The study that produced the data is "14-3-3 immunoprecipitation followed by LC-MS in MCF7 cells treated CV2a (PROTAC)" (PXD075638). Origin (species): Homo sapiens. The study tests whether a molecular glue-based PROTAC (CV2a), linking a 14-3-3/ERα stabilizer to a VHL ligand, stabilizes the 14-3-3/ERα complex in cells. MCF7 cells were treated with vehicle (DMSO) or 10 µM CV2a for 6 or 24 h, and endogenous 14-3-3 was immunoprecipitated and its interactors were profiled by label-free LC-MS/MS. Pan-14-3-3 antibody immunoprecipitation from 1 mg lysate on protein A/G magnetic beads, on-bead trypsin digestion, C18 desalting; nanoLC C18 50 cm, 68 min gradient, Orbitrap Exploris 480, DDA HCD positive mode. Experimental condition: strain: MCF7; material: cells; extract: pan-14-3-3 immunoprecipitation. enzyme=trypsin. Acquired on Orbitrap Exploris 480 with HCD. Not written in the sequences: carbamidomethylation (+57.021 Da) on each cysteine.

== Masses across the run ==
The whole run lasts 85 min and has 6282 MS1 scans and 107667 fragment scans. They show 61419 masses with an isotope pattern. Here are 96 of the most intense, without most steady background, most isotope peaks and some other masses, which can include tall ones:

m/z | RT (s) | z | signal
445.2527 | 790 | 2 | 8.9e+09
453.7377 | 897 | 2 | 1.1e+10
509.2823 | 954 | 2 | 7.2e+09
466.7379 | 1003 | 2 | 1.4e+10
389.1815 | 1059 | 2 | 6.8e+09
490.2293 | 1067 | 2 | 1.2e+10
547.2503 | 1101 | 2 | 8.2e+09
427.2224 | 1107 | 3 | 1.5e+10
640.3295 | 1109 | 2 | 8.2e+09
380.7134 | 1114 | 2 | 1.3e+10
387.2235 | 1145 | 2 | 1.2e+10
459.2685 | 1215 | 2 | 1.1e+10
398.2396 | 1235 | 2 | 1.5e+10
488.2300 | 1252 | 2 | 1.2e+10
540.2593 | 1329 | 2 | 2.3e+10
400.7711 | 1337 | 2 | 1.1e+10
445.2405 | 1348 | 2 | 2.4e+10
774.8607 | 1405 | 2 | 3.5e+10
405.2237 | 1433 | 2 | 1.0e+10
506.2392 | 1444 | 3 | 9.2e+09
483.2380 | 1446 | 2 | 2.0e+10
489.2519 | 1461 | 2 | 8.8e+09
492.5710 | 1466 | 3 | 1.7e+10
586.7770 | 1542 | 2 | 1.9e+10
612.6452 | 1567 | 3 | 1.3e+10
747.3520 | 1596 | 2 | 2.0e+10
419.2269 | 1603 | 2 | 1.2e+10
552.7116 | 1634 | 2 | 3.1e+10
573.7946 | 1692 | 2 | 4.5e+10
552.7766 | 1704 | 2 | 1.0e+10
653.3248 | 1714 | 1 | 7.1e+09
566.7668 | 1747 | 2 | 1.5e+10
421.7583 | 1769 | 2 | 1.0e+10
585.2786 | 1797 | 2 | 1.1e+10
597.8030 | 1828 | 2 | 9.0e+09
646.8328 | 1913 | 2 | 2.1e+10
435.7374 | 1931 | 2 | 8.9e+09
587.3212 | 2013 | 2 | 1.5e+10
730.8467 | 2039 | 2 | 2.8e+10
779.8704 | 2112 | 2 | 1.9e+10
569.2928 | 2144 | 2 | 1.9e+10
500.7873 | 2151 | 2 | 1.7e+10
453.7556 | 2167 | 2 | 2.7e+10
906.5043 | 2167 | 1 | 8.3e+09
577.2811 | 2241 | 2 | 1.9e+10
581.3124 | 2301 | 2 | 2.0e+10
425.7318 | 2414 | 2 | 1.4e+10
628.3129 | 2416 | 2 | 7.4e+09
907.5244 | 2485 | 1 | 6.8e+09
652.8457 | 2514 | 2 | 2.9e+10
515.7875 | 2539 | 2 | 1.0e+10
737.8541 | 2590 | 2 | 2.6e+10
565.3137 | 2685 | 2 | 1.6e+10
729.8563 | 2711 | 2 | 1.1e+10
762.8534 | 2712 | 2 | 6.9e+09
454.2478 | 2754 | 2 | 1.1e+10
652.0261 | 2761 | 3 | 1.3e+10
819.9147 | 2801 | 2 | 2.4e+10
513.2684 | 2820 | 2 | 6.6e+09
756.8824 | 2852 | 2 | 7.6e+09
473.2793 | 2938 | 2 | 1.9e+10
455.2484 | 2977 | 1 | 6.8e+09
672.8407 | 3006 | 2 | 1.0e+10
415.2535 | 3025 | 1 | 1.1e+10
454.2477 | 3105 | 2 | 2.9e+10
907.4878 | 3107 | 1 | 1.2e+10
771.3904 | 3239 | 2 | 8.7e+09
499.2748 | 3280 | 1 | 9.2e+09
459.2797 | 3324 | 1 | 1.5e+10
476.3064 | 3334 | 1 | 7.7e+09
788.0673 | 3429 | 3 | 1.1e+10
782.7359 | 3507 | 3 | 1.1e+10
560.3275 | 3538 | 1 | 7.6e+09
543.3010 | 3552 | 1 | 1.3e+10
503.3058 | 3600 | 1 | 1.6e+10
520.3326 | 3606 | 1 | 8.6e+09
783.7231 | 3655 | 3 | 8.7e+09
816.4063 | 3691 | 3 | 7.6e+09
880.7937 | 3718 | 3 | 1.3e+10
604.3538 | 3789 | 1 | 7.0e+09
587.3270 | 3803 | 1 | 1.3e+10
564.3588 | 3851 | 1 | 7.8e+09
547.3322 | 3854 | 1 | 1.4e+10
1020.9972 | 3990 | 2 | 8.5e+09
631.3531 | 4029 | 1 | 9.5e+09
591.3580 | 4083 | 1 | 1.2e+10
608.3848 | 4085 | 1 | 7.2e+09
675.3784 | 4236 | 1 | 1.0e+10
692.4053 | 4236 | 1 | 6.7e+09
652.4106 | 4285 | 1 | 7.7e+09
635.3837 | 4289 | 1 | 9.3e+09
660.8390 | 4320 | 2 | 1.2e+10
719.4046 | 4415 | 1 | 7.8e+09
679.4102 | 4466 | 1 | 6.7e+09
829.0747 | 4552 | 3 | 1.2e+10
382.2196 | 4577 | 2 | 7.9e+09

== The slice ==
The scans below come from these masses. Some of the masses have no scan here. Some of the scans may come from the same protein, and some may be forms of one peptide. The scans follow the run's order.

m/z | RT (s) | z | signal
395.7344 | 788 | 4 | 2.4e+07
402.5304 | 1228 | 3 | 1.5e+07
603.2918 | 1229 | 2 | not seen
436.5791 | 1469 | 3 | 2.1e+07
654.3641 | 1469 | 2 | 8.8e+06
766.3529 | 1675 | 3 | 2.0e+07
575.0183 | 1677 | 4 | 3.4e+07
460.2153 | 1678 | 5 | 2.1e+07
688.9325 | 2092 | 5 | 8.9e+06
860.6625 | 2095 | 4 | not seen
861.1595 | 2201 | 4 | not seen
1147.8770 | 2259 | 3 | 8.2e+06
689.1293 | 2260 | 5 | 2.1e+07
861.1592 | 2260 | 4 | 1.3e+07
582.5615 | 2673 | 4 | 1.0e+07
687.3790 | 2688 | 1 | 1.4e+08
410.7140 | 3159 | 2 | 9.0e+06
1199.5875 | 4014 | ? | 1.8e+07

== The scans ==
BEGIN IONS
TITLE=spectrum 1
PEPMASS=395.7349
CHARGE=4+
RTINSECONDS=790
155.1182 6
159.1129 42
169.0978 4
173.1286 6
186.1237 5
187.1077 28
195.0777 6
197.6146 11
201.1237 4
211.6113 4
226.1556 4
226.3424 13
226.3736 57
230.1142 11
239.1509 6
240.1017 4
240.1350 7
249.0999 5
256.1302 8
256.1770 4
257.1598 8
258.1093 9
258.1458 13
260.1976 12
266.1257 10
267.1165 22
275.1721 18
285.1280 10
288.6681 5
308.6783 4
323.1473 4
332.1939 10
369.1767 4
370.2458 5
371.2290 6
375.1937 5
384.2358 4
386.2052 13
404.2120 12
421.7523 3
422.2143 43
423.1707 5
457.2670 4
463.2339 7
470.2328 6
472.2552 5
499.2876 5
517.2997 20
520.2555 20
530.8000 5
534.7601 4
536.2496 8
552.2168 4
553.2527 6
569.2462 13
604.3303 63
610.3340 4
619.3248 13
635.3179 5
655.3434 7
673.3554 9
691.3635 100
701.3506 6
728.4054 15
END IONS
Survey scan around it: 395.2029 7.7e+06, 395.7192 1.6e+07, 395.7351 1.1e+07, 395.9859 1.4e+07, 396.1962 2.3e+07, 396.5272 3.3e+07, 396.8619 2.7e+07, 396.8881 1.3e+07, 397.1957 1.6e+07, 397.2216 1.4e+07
Labelled peaks:
260.1976 y2
421.7523 y7(2+)
256.1770 b2
384.2358 b3
610.3340 b5
604.3303 b10(2+)
239.1509 b2-17
Proposed sequence: VRQPEKPKEDLLK
Match confidence: 0.90
Source protein: Protein FAM83B (FAM83B, Q5T0W9)

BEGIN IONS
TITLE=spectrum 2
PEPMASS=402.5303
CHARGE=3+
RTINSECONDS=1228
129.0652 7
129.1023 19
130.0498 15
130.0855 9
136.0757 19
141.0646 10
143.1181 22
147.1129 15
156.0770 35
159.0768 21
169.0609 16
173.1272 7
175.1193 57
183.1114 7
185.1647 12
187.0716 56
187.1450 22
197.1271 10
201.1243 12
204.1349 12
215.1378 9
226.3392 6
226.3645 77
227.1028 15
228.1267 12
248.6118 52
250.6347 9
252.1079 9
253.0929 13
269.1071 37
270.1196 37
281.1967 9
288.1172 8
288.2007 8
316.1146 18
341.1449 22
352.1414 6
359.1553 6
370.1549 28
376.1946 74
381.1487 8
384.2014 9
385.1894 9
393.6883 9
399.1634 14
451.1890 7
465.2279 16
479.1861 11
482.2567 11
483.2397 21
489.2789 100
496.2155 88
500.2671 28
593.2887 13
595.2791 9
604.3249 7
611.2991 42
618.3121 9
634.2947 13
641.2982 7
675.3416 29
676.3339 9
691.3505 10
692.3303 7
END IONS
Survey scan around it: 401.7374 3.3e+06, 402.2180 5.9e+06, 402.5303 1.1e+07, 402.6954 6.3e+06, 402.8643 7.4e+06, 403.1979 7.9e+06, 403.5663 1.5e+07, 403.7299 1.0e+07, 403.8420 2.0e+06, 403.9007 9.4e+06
Labelled peaks:
156.0770 y1
270.1196 y2
399.1634 y3
496.2155 y4
248.6118 y4(2+)
595.2791 y5
269.1071 b2
370.1549 b3
483.2397 b4
611.2991 b5
252.1079 y2-18
253.0929 y2-17
381.1487 y3-18
479.1861 y4-17
352.1414 b3-18
465.2279 b4-18
593.2887 b5-18
341.1449 int PEN
Proposed sequence: MHTLQVPENH
Match confidence: 0.99
Source protein: Protein FAM83B (FAM83B, Q5T0W9)

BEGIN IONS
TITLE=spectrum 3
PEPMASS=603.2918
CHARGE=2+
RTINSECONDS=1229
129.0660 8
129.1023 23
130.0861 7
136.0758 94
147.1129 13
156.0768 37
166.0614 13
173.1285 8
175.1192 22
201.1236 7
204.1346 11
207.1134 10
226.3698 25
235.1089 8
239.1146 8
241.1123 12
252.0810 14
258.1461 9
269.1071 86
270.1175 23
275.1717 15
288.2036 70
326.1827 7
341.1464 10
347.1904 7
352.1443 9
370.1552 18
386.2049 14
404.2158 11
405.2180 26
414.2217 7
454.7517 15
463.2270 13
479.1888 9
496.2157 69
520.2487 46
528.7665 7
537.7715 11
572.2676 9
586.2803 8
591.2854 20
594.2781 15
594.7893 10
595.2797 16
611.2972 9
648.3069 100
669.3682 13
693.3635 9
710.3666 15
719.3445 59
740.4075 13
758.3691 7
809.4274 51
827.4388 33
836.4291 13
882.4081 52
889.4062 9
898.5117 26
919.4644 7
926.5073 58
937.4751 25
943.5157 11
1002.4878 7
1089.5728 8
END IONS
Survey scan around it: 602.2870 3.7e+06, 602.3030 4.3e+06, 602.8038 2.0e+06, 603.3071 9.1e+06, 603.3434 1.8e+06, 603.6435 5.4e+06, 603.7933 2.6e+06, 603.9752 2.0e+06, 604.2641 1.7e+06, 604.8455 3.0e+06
The same neutral mass as scan 2, at another charge and at about the same time. Shared peaks include that scan's b2, b3, b5, y1, y2, y4 and y5.
Labelled peaks:
156.0768 y1
270.1175 y2
496.2157 y4
595.2797 y5
836.4291 y7
937.4751 y8
537.7715 y9(2+)
269.1071 b2
370.1552 b3
611.2972 b5
710.3666 b6
404.2158 b7(2+)
479.1888 y4-17
919.4644 y8-18
528.7665 y9-18(2+)
352.1443 b3-18
241.1123 a2
341.1464 int PEN
Proposed sequence: MHTLQVPENH
Match confidence: 0.99
Source protein: Protein FAM83B (FAM83B, Q5T0W9)

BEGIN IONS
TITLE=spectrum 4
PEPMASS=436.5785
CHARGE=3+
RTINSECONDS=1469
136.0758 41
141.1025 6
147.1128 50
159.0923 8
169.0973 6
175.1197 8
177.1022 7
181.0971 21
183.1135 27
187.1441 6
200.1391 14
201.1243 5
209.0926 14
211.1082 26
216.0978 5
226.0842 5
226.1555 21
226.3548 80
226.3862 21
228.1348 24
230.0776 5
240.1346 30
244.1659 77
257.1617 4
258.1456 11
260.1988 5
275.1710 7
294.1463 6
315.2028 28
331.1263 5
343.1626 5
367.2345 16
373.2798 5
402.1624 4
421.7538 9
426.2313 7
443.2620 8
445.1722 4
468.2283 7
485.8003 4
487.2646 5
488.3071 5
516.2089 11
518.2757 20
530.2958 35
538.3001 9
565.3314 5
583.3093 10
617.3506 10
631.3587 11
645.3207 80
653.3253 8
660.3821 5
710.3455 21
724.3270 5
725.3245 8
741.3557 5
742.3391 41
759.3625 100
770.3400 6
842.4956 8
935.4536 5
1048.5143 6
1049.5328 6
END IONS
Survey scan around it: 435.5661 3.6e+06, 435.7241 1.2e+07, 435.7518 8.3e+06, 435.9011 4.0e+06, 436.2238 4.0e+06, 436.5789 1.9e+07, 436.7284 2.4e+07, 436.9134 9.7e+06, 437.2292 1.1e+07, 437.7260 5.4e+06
Relative to scan 1, the neutral mass is about 272.20 Da lighter. Shared peaks include scan 1's y2 and y7(2+). Shifted by that mass, divided by the ion's charge: scan 1's b10(2+) to 468.2283 (b8(2+) here).
Labelled peaks:
147.1128 y1
260.1988 y2
373.2798 y3
187.1441 y3(2+)
488.3071 y4
617.3506 y5
842.4956 y7
421.7538 y7(2+)
485.8003 y8(2+)
209.0926 b2
935.4536 b8
468.2283 b8(2+)
181.0971 a2
Proposed sequence: [-17.0265]-QPEKPKEDLLK
Match confidence: 0.90
Source protein: Protein FAM83B (FAM83B, Q5T0W9)
Apparently also in the isolation window: LNDSQAPK, charge 2, m/z 436.73; its peaks: b2 228.1348, y2 244.1659, y3 315.2028, b3 343.1626, y4 443.2620, y5 530.2958, y6 645.3207, y7 759.3625

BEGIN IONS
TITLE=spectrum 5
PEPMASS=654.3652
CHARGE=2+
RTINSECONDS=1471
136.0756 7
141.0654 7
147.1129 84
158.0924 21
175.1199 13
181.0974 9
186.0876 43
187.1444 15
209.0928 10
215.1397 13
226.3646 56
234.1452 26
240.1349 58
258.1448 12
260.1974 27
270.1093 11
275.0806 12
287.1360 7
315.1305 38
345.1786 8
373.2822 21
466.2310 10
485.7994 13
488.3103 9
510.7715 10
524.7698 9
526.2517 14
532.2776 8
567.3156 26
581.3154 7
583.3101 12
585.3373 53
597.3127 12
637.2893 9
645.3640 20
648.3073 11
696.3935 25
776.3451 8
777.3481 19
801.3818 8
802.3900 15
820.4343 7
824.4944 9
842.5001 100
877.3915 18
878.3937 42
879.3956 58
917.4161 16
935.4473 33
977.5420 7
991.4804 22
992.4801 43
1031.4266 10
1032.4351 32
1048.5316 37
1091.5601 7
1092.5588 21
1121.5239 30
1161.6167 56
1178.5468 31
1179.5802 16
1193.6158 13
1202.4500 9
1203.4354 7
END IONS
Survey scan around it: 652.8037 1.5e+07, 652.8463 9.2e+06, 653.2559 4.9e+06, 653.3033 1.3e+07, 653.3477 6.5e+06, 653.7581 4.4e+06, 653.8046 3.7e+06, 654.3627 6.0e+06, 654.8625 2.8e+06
Same neutral mass as scan 4, in a different charge state and at about the same time. Shared peaks include that scan's b2, b8, y1, y2, y3, y4, y7 and y8(2+).
Labelled peaks:
147.1129 y1
260.1974 y2
373.2822 y3
488.3103 y4
842.5001 y7
485.7994 y8(2+)
209.0928 b2
466.2310 b4
935.4473 b8
1048.5316 b9
524.7698 b9(2+)
1161.6167 b10
581.3154 b10(2+)
824.4944 y7-18
181.0974 a2
645.3640 precursor-18(2+)
583.3101 int PKEDL
696.3935 int PKEDLL
Proposed sequence: [-17.0265]-QPEKPKEDLLK
Match confidence: 0.99
Source protein: Protein FAM83B (FAM83B, Q5T0W9)

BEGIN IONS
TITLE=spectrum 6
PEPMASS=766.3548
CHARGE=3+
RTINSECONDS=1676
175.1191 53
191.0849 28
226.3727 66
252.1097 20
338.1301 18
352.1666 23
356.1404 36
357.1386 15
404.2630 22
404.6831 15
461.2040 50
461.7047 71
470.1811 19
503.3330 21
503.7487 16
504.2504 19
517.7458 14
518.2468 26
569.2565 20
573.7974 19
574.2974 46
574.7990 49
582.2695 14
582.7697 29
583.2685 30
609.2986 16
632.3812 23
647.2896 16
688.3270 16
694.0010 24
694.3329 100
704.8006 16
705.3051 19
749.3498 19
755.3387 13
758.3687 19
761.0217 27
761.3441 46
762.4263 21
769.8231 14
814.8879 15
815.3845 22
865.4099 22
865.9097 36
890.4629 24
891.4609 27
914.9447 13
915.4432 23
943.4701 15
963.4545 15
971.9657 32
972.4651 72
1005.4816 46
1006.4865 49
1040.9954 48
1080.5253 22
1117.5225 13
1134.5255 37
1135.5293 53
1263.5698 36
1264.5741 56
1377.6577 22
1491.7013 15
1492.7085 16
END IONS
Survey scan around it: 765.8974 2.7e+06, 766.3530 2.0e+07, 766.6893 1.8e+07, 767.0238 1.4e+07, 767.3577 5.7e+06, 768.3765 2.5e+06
Labelled peaks:
175.1191 y1
404.2630 y3
503.3330 y4
632.3812 y5
890.4629 y7
1005.4816 y8
1134.5255 y9
1263.5698 y10
356.1404 b3
470.1811 b4
569.2565 b5
461.2040 b8(2+)
517.7458 b9(2+)
582.2695 b10(2+)
1117.5225 y9-17
338.1301 b3-18
191.0849 a2
1006.4865 y8 M+1
1264.5741 y10 M+1
Proposed sequence: SMHNVTHNLEEDEEEVTKR
Match confidence: 0.99
Source protein: Protein FAM83B (FAM83B, Q5T0W9)

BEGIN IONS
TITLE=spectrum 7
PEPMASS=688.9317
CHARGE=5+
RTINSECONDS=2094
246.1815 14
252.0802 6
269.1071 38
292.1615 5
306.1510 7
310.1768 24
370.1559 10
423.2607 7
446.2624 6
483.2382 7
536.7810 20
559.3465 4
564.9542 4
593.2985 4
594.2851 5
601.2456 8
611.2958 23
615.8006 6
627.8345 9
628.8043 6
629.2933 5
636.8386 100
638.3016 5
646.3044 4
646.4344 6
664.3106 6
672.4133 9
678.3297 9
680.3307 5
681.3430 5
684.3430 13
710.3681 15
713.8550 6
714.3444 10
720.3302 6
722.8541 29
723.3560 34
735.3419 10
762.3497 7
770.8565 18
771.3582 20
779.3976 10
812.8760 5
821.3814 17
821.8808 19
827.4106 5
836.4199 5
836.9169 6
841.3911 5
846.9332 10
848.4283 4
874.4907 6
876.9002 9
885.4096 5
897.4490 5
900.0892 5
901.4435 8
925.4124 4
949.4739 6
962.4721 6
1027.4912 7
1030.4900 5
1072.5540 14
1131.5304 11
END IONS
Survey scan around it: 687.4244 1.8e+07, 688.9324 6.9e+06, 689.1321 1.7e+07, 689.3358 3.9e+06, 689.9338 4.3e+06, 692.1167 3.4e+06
Against scan 2, this peptide measures about 2235.05 Da heavier. The peaks in common include scan 2's b2, b3, b4 and b5.
Labelled peaks:
310.1768 y2
423.2607 y3
901.4435 y7
1030.4900 y8
1131.5304 y9
720.3302 y12(2+)
770.8565 y13(2+)
821.3814 y14(2+)
885.4096 y15(2+)
269.1071 b2
370.1559 b3
483.2382 b4
611.2958 b5
306.1510 b5(2+)
710.3681 b6
594.2851 b10(2+)
722.8541 b13(2+)
779.3976 b14(2+)
836.4199 b15(2+)
762.3497 y13-17(2+)
876.9002 y15-17(2+)
629.2933 b11-17(2+)
678.3297 b12-18(2+)
713.8550 b13-18(2+)
714.3444 b13-17(2+)
827.4106 b15-18(2+)
664.3106 int PENHSV
723.3560 b13(2+) M+1
771.3582 y13(2+) M+1
821.8808 y14(2+) M+1
836.9169 b15(2+) M+1
Proposed sequence: MHTLQVPENHSVALNQTTNGHTESNNYIYK
Match confidence: 0.99
Source protein: Protein FAM83B (FAM83B, Q5T0W9)

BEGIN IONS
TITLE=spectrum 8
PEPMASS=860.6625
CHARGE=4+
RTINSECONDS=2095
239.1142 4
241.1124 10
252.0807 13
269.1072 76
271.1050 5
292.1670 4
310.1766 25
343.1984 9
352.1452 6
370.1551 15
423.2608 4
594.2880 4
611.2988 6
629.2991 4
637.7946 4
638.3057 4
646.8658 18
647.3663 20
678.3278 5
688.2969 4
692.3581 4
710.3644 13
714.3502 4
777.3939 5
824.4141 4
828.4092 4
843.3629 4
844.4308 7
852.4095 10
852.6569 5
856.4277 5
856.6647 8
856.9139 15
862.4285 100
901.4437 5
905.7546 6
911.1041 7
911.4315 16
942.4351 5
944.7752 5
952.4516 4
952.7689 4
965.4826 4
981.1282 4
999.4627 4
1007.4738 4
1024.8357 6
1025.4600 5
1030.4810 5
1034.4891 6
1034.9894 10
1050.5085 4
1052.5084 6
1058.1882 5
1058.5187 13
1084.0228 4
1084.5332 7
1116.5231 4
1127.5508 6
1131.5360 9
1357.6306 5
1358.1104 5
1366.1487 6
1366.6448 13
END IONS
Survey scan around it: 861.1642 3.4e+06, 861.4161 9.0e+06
Labelled peaks:
310.1766 y2
423.2608 y3
901.4437 y7
1030.4810 y8
1131.5360 y9
942.4351 y16(2+)
1034.4891 y18(2+)
1084.0228 y19(2+)
1127.5508 y20(2+)
269.1072 b2
370.1551 b3
611.2988 b5
710.3644 b6
952.4516 b8
292.1670 y2-18
352.1452 b3-18
692.3581 b6-18
241.1124 a2
343.1984 int TLQ
1034.9894 y18(2+) M+1
1084.5332 y19(2+) M+1
Proposed sequence: MHTLQVP[+15.9949]EN[-17.0265]HSVALNQTTNGHTESNNYIYK
Match confidence: 0.40
Source protein: Protein FAM83B (FAM83B, Q5T0W9), if the peptide is right

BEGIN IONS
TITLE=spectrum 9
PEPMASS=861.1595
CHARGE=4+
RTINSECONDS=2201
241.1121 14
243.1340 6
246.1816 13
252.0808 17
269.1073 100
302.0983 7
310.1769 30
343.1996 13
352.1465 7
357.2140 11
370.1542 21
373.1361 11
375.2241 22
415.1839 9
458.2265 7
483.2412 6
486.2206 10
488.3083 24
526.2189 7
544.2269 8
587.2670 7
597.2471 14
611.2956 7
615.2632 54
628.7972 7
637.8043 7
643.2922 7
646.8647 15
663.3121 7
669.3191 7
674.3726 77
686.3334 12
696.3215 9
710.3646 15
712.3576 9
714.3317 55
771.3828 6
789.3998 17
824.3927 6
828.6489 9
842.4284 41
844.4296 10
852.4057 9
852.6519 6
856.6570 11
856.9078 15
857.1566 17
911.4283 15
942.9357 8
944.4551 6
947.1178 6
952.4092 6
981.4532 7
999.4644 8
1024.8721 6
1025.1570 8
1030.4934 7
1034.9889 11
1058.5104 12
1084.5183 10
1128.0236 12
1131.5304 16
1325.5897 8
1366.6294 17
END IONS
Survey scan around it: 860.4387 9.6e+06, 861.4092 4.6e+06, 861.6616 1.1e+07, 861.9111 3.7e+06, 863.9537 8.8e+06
Compared with scan 7, this peptide measures about 0.99 Da heavier. Shared peaks include that scan's b2, b3, b4, b5, b6, y2, y8 and y9.
Labelled peaks:
310.1769 y2
1030.4934 y8
1131.5304 y9
1325.5897 y11
663.3121 y11(2+)
942.9357 y16(2+)
999.4644 y17(2+)
1034.9889 y18(2+)
1084.5183 y19(2+)
1128.0236 y20(2+)
1366.6294 y24(2+)
911.4283 y24(3+)
944.4551 y25(3+)
1058.5104 y28(3+)
269.1073 b2
370.1542 b3
483.2412 b4
611.2956 b5
710.3646 b6
637.8043 b11(2+)
352.1465 b3-18
789.3998 b7-18
628.7972 b11-18(2+)
714.3317 b13-17(2+)
241.1121 a2
856.6570 precursor-18(4+)
856.9078 precursor-17(4+)
343.1996 int TLQ
857.1566 precursor-17(4+) M+1
Proposed sequence: MHTLQVPENHSVALNQTTN[+0.9840]GHTESNNYIYK
Match confidence: 0.65
Runners-up: MHTLQVPENHSVALN[+0.9840]QTTNGHTESNNYIYK 0.15
Source protein: Protein FAM83B (FAM83B, Q5T0W9)

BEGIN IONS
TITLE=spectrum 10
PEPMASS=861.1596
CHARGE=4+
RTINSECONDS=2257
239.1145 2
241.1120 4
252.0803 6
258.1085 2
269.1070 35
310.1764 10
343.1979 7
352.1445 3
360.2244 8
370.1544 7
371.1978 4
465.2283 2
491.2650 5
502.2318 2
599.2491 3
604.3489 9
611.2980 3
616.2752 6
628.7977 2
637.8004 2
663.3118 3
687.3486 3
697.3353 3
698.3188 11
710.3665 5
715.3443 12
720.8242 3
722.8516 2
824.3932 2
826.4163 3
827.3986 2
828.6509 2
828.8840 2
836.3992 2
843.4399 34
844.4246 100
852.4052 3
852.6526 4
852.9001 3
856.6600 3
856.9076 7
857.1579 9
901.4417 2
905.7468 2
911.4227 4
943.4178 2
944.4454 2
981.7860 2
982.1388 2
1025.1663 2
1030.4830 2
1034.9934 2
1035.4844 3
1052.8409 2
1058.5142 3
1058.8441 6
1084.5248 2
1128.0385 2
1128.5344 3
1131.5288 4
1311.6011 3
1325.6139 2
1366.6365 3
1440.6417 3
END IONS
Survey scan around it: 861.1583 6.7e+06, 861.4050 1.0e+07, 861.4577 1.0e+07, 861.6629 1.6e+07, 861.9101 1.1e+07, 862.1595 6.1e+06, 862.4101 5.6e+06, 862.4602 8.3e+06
Compared with scan 7, this peptide measures about 0.99 Da heavier. Recurring here: that scan's b3, b5, b6, b13(2+), y2, y7, y8 and y9. Moved by the same mass, divided by the ion's charge: scan 7's y12(2+) to 720.8242.
Labelled peaks:
310.1764 y2
901.4417 y7
1030.4830 y8
1131.5288 y9
1325.6139 y11
663.3118 y11(2+)
1440.6417 y12
720.8242 y12(2+)
1034.9934 y18(2+)
1084.5248 y19(2+)
1128.0385 y20(2+)
1366.6365 y24(2+)
911.4227 y24(3+)
944.4454 y25(3+)
1058.5142 y28(3+)
269.1070 b2
370.1544 b3
611.2980 b5
710.3665 b6
637.8004 b11(2+)
722.8516 b13(2+)
352.1445 b3-18
465.2283 b4-18
628.7977 b11-18(2+)
241.1120 a2
856.6600 precursor-18(4+)
856.9076 precursor-17(4+)
343.1979 int TLQ
857.1579 precursor-17(4+) M+1
1058.8441 y28(3+) M+1
1128.5344 y20(2+) M+1
Proposed sequence: MHTLQVPENHSVALNQTTN[+0.9840]GHTESNNYIYK
Match confidence: 0.90
Source protein: Protein FAM83B (FAM83B, Q5T0W9)

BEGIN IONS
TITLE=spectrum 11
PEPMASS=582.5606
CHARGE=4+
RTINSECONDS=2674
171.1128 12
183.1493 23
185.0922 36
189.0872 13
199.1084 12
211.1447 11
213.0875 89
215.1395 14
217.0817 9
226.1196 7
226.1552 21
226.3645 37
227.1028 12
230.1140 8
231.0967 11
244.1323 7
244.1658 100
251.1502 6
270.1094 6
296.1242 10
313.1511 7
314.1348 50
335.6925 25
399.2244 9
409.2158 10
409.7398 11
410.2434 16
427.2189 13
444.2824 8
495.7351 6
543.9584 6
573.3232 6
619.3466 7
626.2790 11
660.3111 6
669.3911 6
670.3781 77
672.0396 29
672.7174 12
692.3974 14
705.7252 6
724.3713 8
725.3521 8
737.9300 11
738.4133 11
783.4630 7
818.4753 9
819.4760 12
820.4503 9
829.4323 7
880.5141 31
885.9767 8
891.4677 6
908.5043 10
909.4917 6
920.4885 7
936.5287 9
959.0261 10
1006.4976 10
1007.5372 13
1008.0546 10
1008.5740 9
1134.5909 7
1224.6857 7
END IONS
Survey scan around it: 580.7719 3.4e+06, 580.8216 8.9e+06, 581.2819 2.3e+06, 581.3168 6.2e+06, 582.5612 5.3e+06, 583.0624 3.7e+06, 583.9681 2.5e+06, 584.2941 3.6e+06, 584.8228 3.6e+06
Labelled peaks:
244.1658 y2
444.2824 y4
573.3232 y5
670.3781 y6
335.6925 y6(2+)
783.4630 y7
880.5141 y8
1224.6857 y11
669.3911 y12(2+)
908.5043 y16(2+)
959.0261 y17(2+)
672.0396 y18(3+)
705.7252 y19(3+)
213.0875 b2
314.1348 b3
626.2790 b6
725.3521 b7
495.7351 b9(2+)
660.3111 b12(2+)
829.4323 b15(2+)
226.1552 y2-18
296.1242 b3-18
185.0922 a2
171.1128 int TP-28
183.1493 int PL-28
189.0872 int DT-28
199.1084 int TP
211.1447 int PL
215.1395 int LT
217.0817 int DT
227.1028 int PE
251.1502 int HL
313.1511 int PTN
427.2189 int LPES
Proposed sequence: PDTPTNVQHLTDKPLPESIPK
Match confidence: 0.99
Source protein: Protein FAM83B (FAM83B, Q5T0W9)

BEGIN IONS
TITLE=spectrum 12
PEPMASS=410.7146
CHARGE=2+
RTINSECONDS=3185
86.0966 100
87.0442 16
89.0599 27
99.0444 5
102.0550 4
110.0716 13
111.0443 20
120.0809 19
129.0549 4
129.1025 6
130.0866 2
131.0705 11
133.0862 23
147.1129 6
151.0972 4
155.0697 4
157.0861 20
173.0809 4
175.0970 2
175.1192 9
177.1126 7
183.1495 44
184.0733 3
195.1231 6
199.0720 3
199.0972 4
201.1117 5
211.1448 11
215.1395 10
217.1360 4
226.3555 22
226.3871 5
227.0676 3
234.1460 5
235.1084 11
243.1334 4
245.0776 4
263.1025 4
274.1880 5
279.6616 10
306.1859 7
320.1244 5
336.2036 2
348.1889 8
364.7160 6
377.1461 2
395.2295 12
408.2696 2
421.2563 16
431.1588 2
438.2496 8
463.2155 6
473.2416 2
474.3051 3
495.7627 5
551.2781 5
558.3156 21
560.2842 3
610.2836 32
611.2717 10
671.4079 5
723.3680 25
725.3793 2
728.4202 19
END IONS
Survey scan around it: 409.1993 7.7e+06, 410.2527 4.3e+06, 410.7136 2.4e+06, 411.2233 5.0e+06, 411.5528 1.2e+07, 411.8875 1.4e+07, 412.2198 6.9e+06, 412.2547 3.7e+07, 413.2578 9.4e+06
Labelled peaks:
147.1129 y1
234.1460 y2
348.1889 y3
463.2155 y4
610.2836 y5
723.3680 y6
211.1448 b2
473.2416 b4
129.1025 y1-18
130.0866 y1-17
183.1495 a2
377.1461 int FDN
86.0966 L/I immonium
120.0809 F immonium
Proposed sequence: PLFDNSK
Match confidence: 0.99
Source protein: Protein FAM83B (FAM83B, Q5T0W9)

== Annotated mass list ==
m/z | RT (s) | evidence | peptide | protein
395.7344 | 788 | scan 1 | VRQPEKPKEDLLK | FAM83B
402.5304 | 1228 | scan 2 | MHTLQVPENH | FAM83B
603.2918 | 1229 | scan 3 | MHTLQVPENH | FAM83B
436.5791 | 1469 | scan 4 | [-17.0265]-QPEKPKEDLLK | FAM83B
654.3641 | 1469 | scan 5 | [-17.0265]-QPEKPKEDLLK | FAM83B
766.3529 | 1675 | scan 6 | SMHNVTHNLEEDEEEVTKR | FAM83B
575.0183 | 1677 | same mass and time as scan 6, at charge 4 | SMHNVTHNLEEDEEEVTKR | FAM83B
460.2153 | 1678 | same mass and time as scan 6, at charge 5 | SMHNVTHNLEEDEEEVTKR | FAM83B
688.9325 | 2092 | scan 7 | MHTLQVPENHSVALNQTTNGHTESNNYIYK | FAM83B
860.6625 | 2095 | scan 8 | MHTLQVP[+15.9949]EN[-17.0265]HSVALNQTTNGHTESNNYIYK (only a guess) | FAM83B, if the peptide is right
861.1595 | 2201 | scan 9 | MHTLQVPENHSVALNQTTN[+0.9840]GHTESNNYIYK (site uncertain) | FAM83B
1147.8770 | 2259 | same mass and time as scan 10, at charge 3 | MHTLQVPENHSVALNQTTN[+0.9840]GHTESNNYIYK | FAM83B
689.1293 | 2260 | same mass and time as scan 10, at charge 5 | MHTLQVPENHSVALNQTTN[+0.9840]GHTESNNYIYK | FAM83B
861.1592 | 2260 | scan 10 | MHTLQVPENHSVALNQTTN[+0.9840]GHTESNNYIYK | FAM83B
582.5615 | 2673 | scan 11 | PDTPTNVQHLTDKPLPESIPK | FAM83B
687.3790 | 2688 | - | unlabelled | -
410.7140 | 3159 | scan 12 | PLFDNSK | FAM83B
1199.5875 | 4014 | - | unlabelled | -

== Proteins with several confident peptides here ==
- Scans 1, 2, 3, 4, 5, 6, 7, 9, 10, 11 and 12: 7 peptides of Protein FAM83B (FAM83B, Q5T0W9). These scans cover residues 581-601, 611-640, 666-672, 693-705 and 709-727 of its 1011 residues. Scan 8 may belong here too.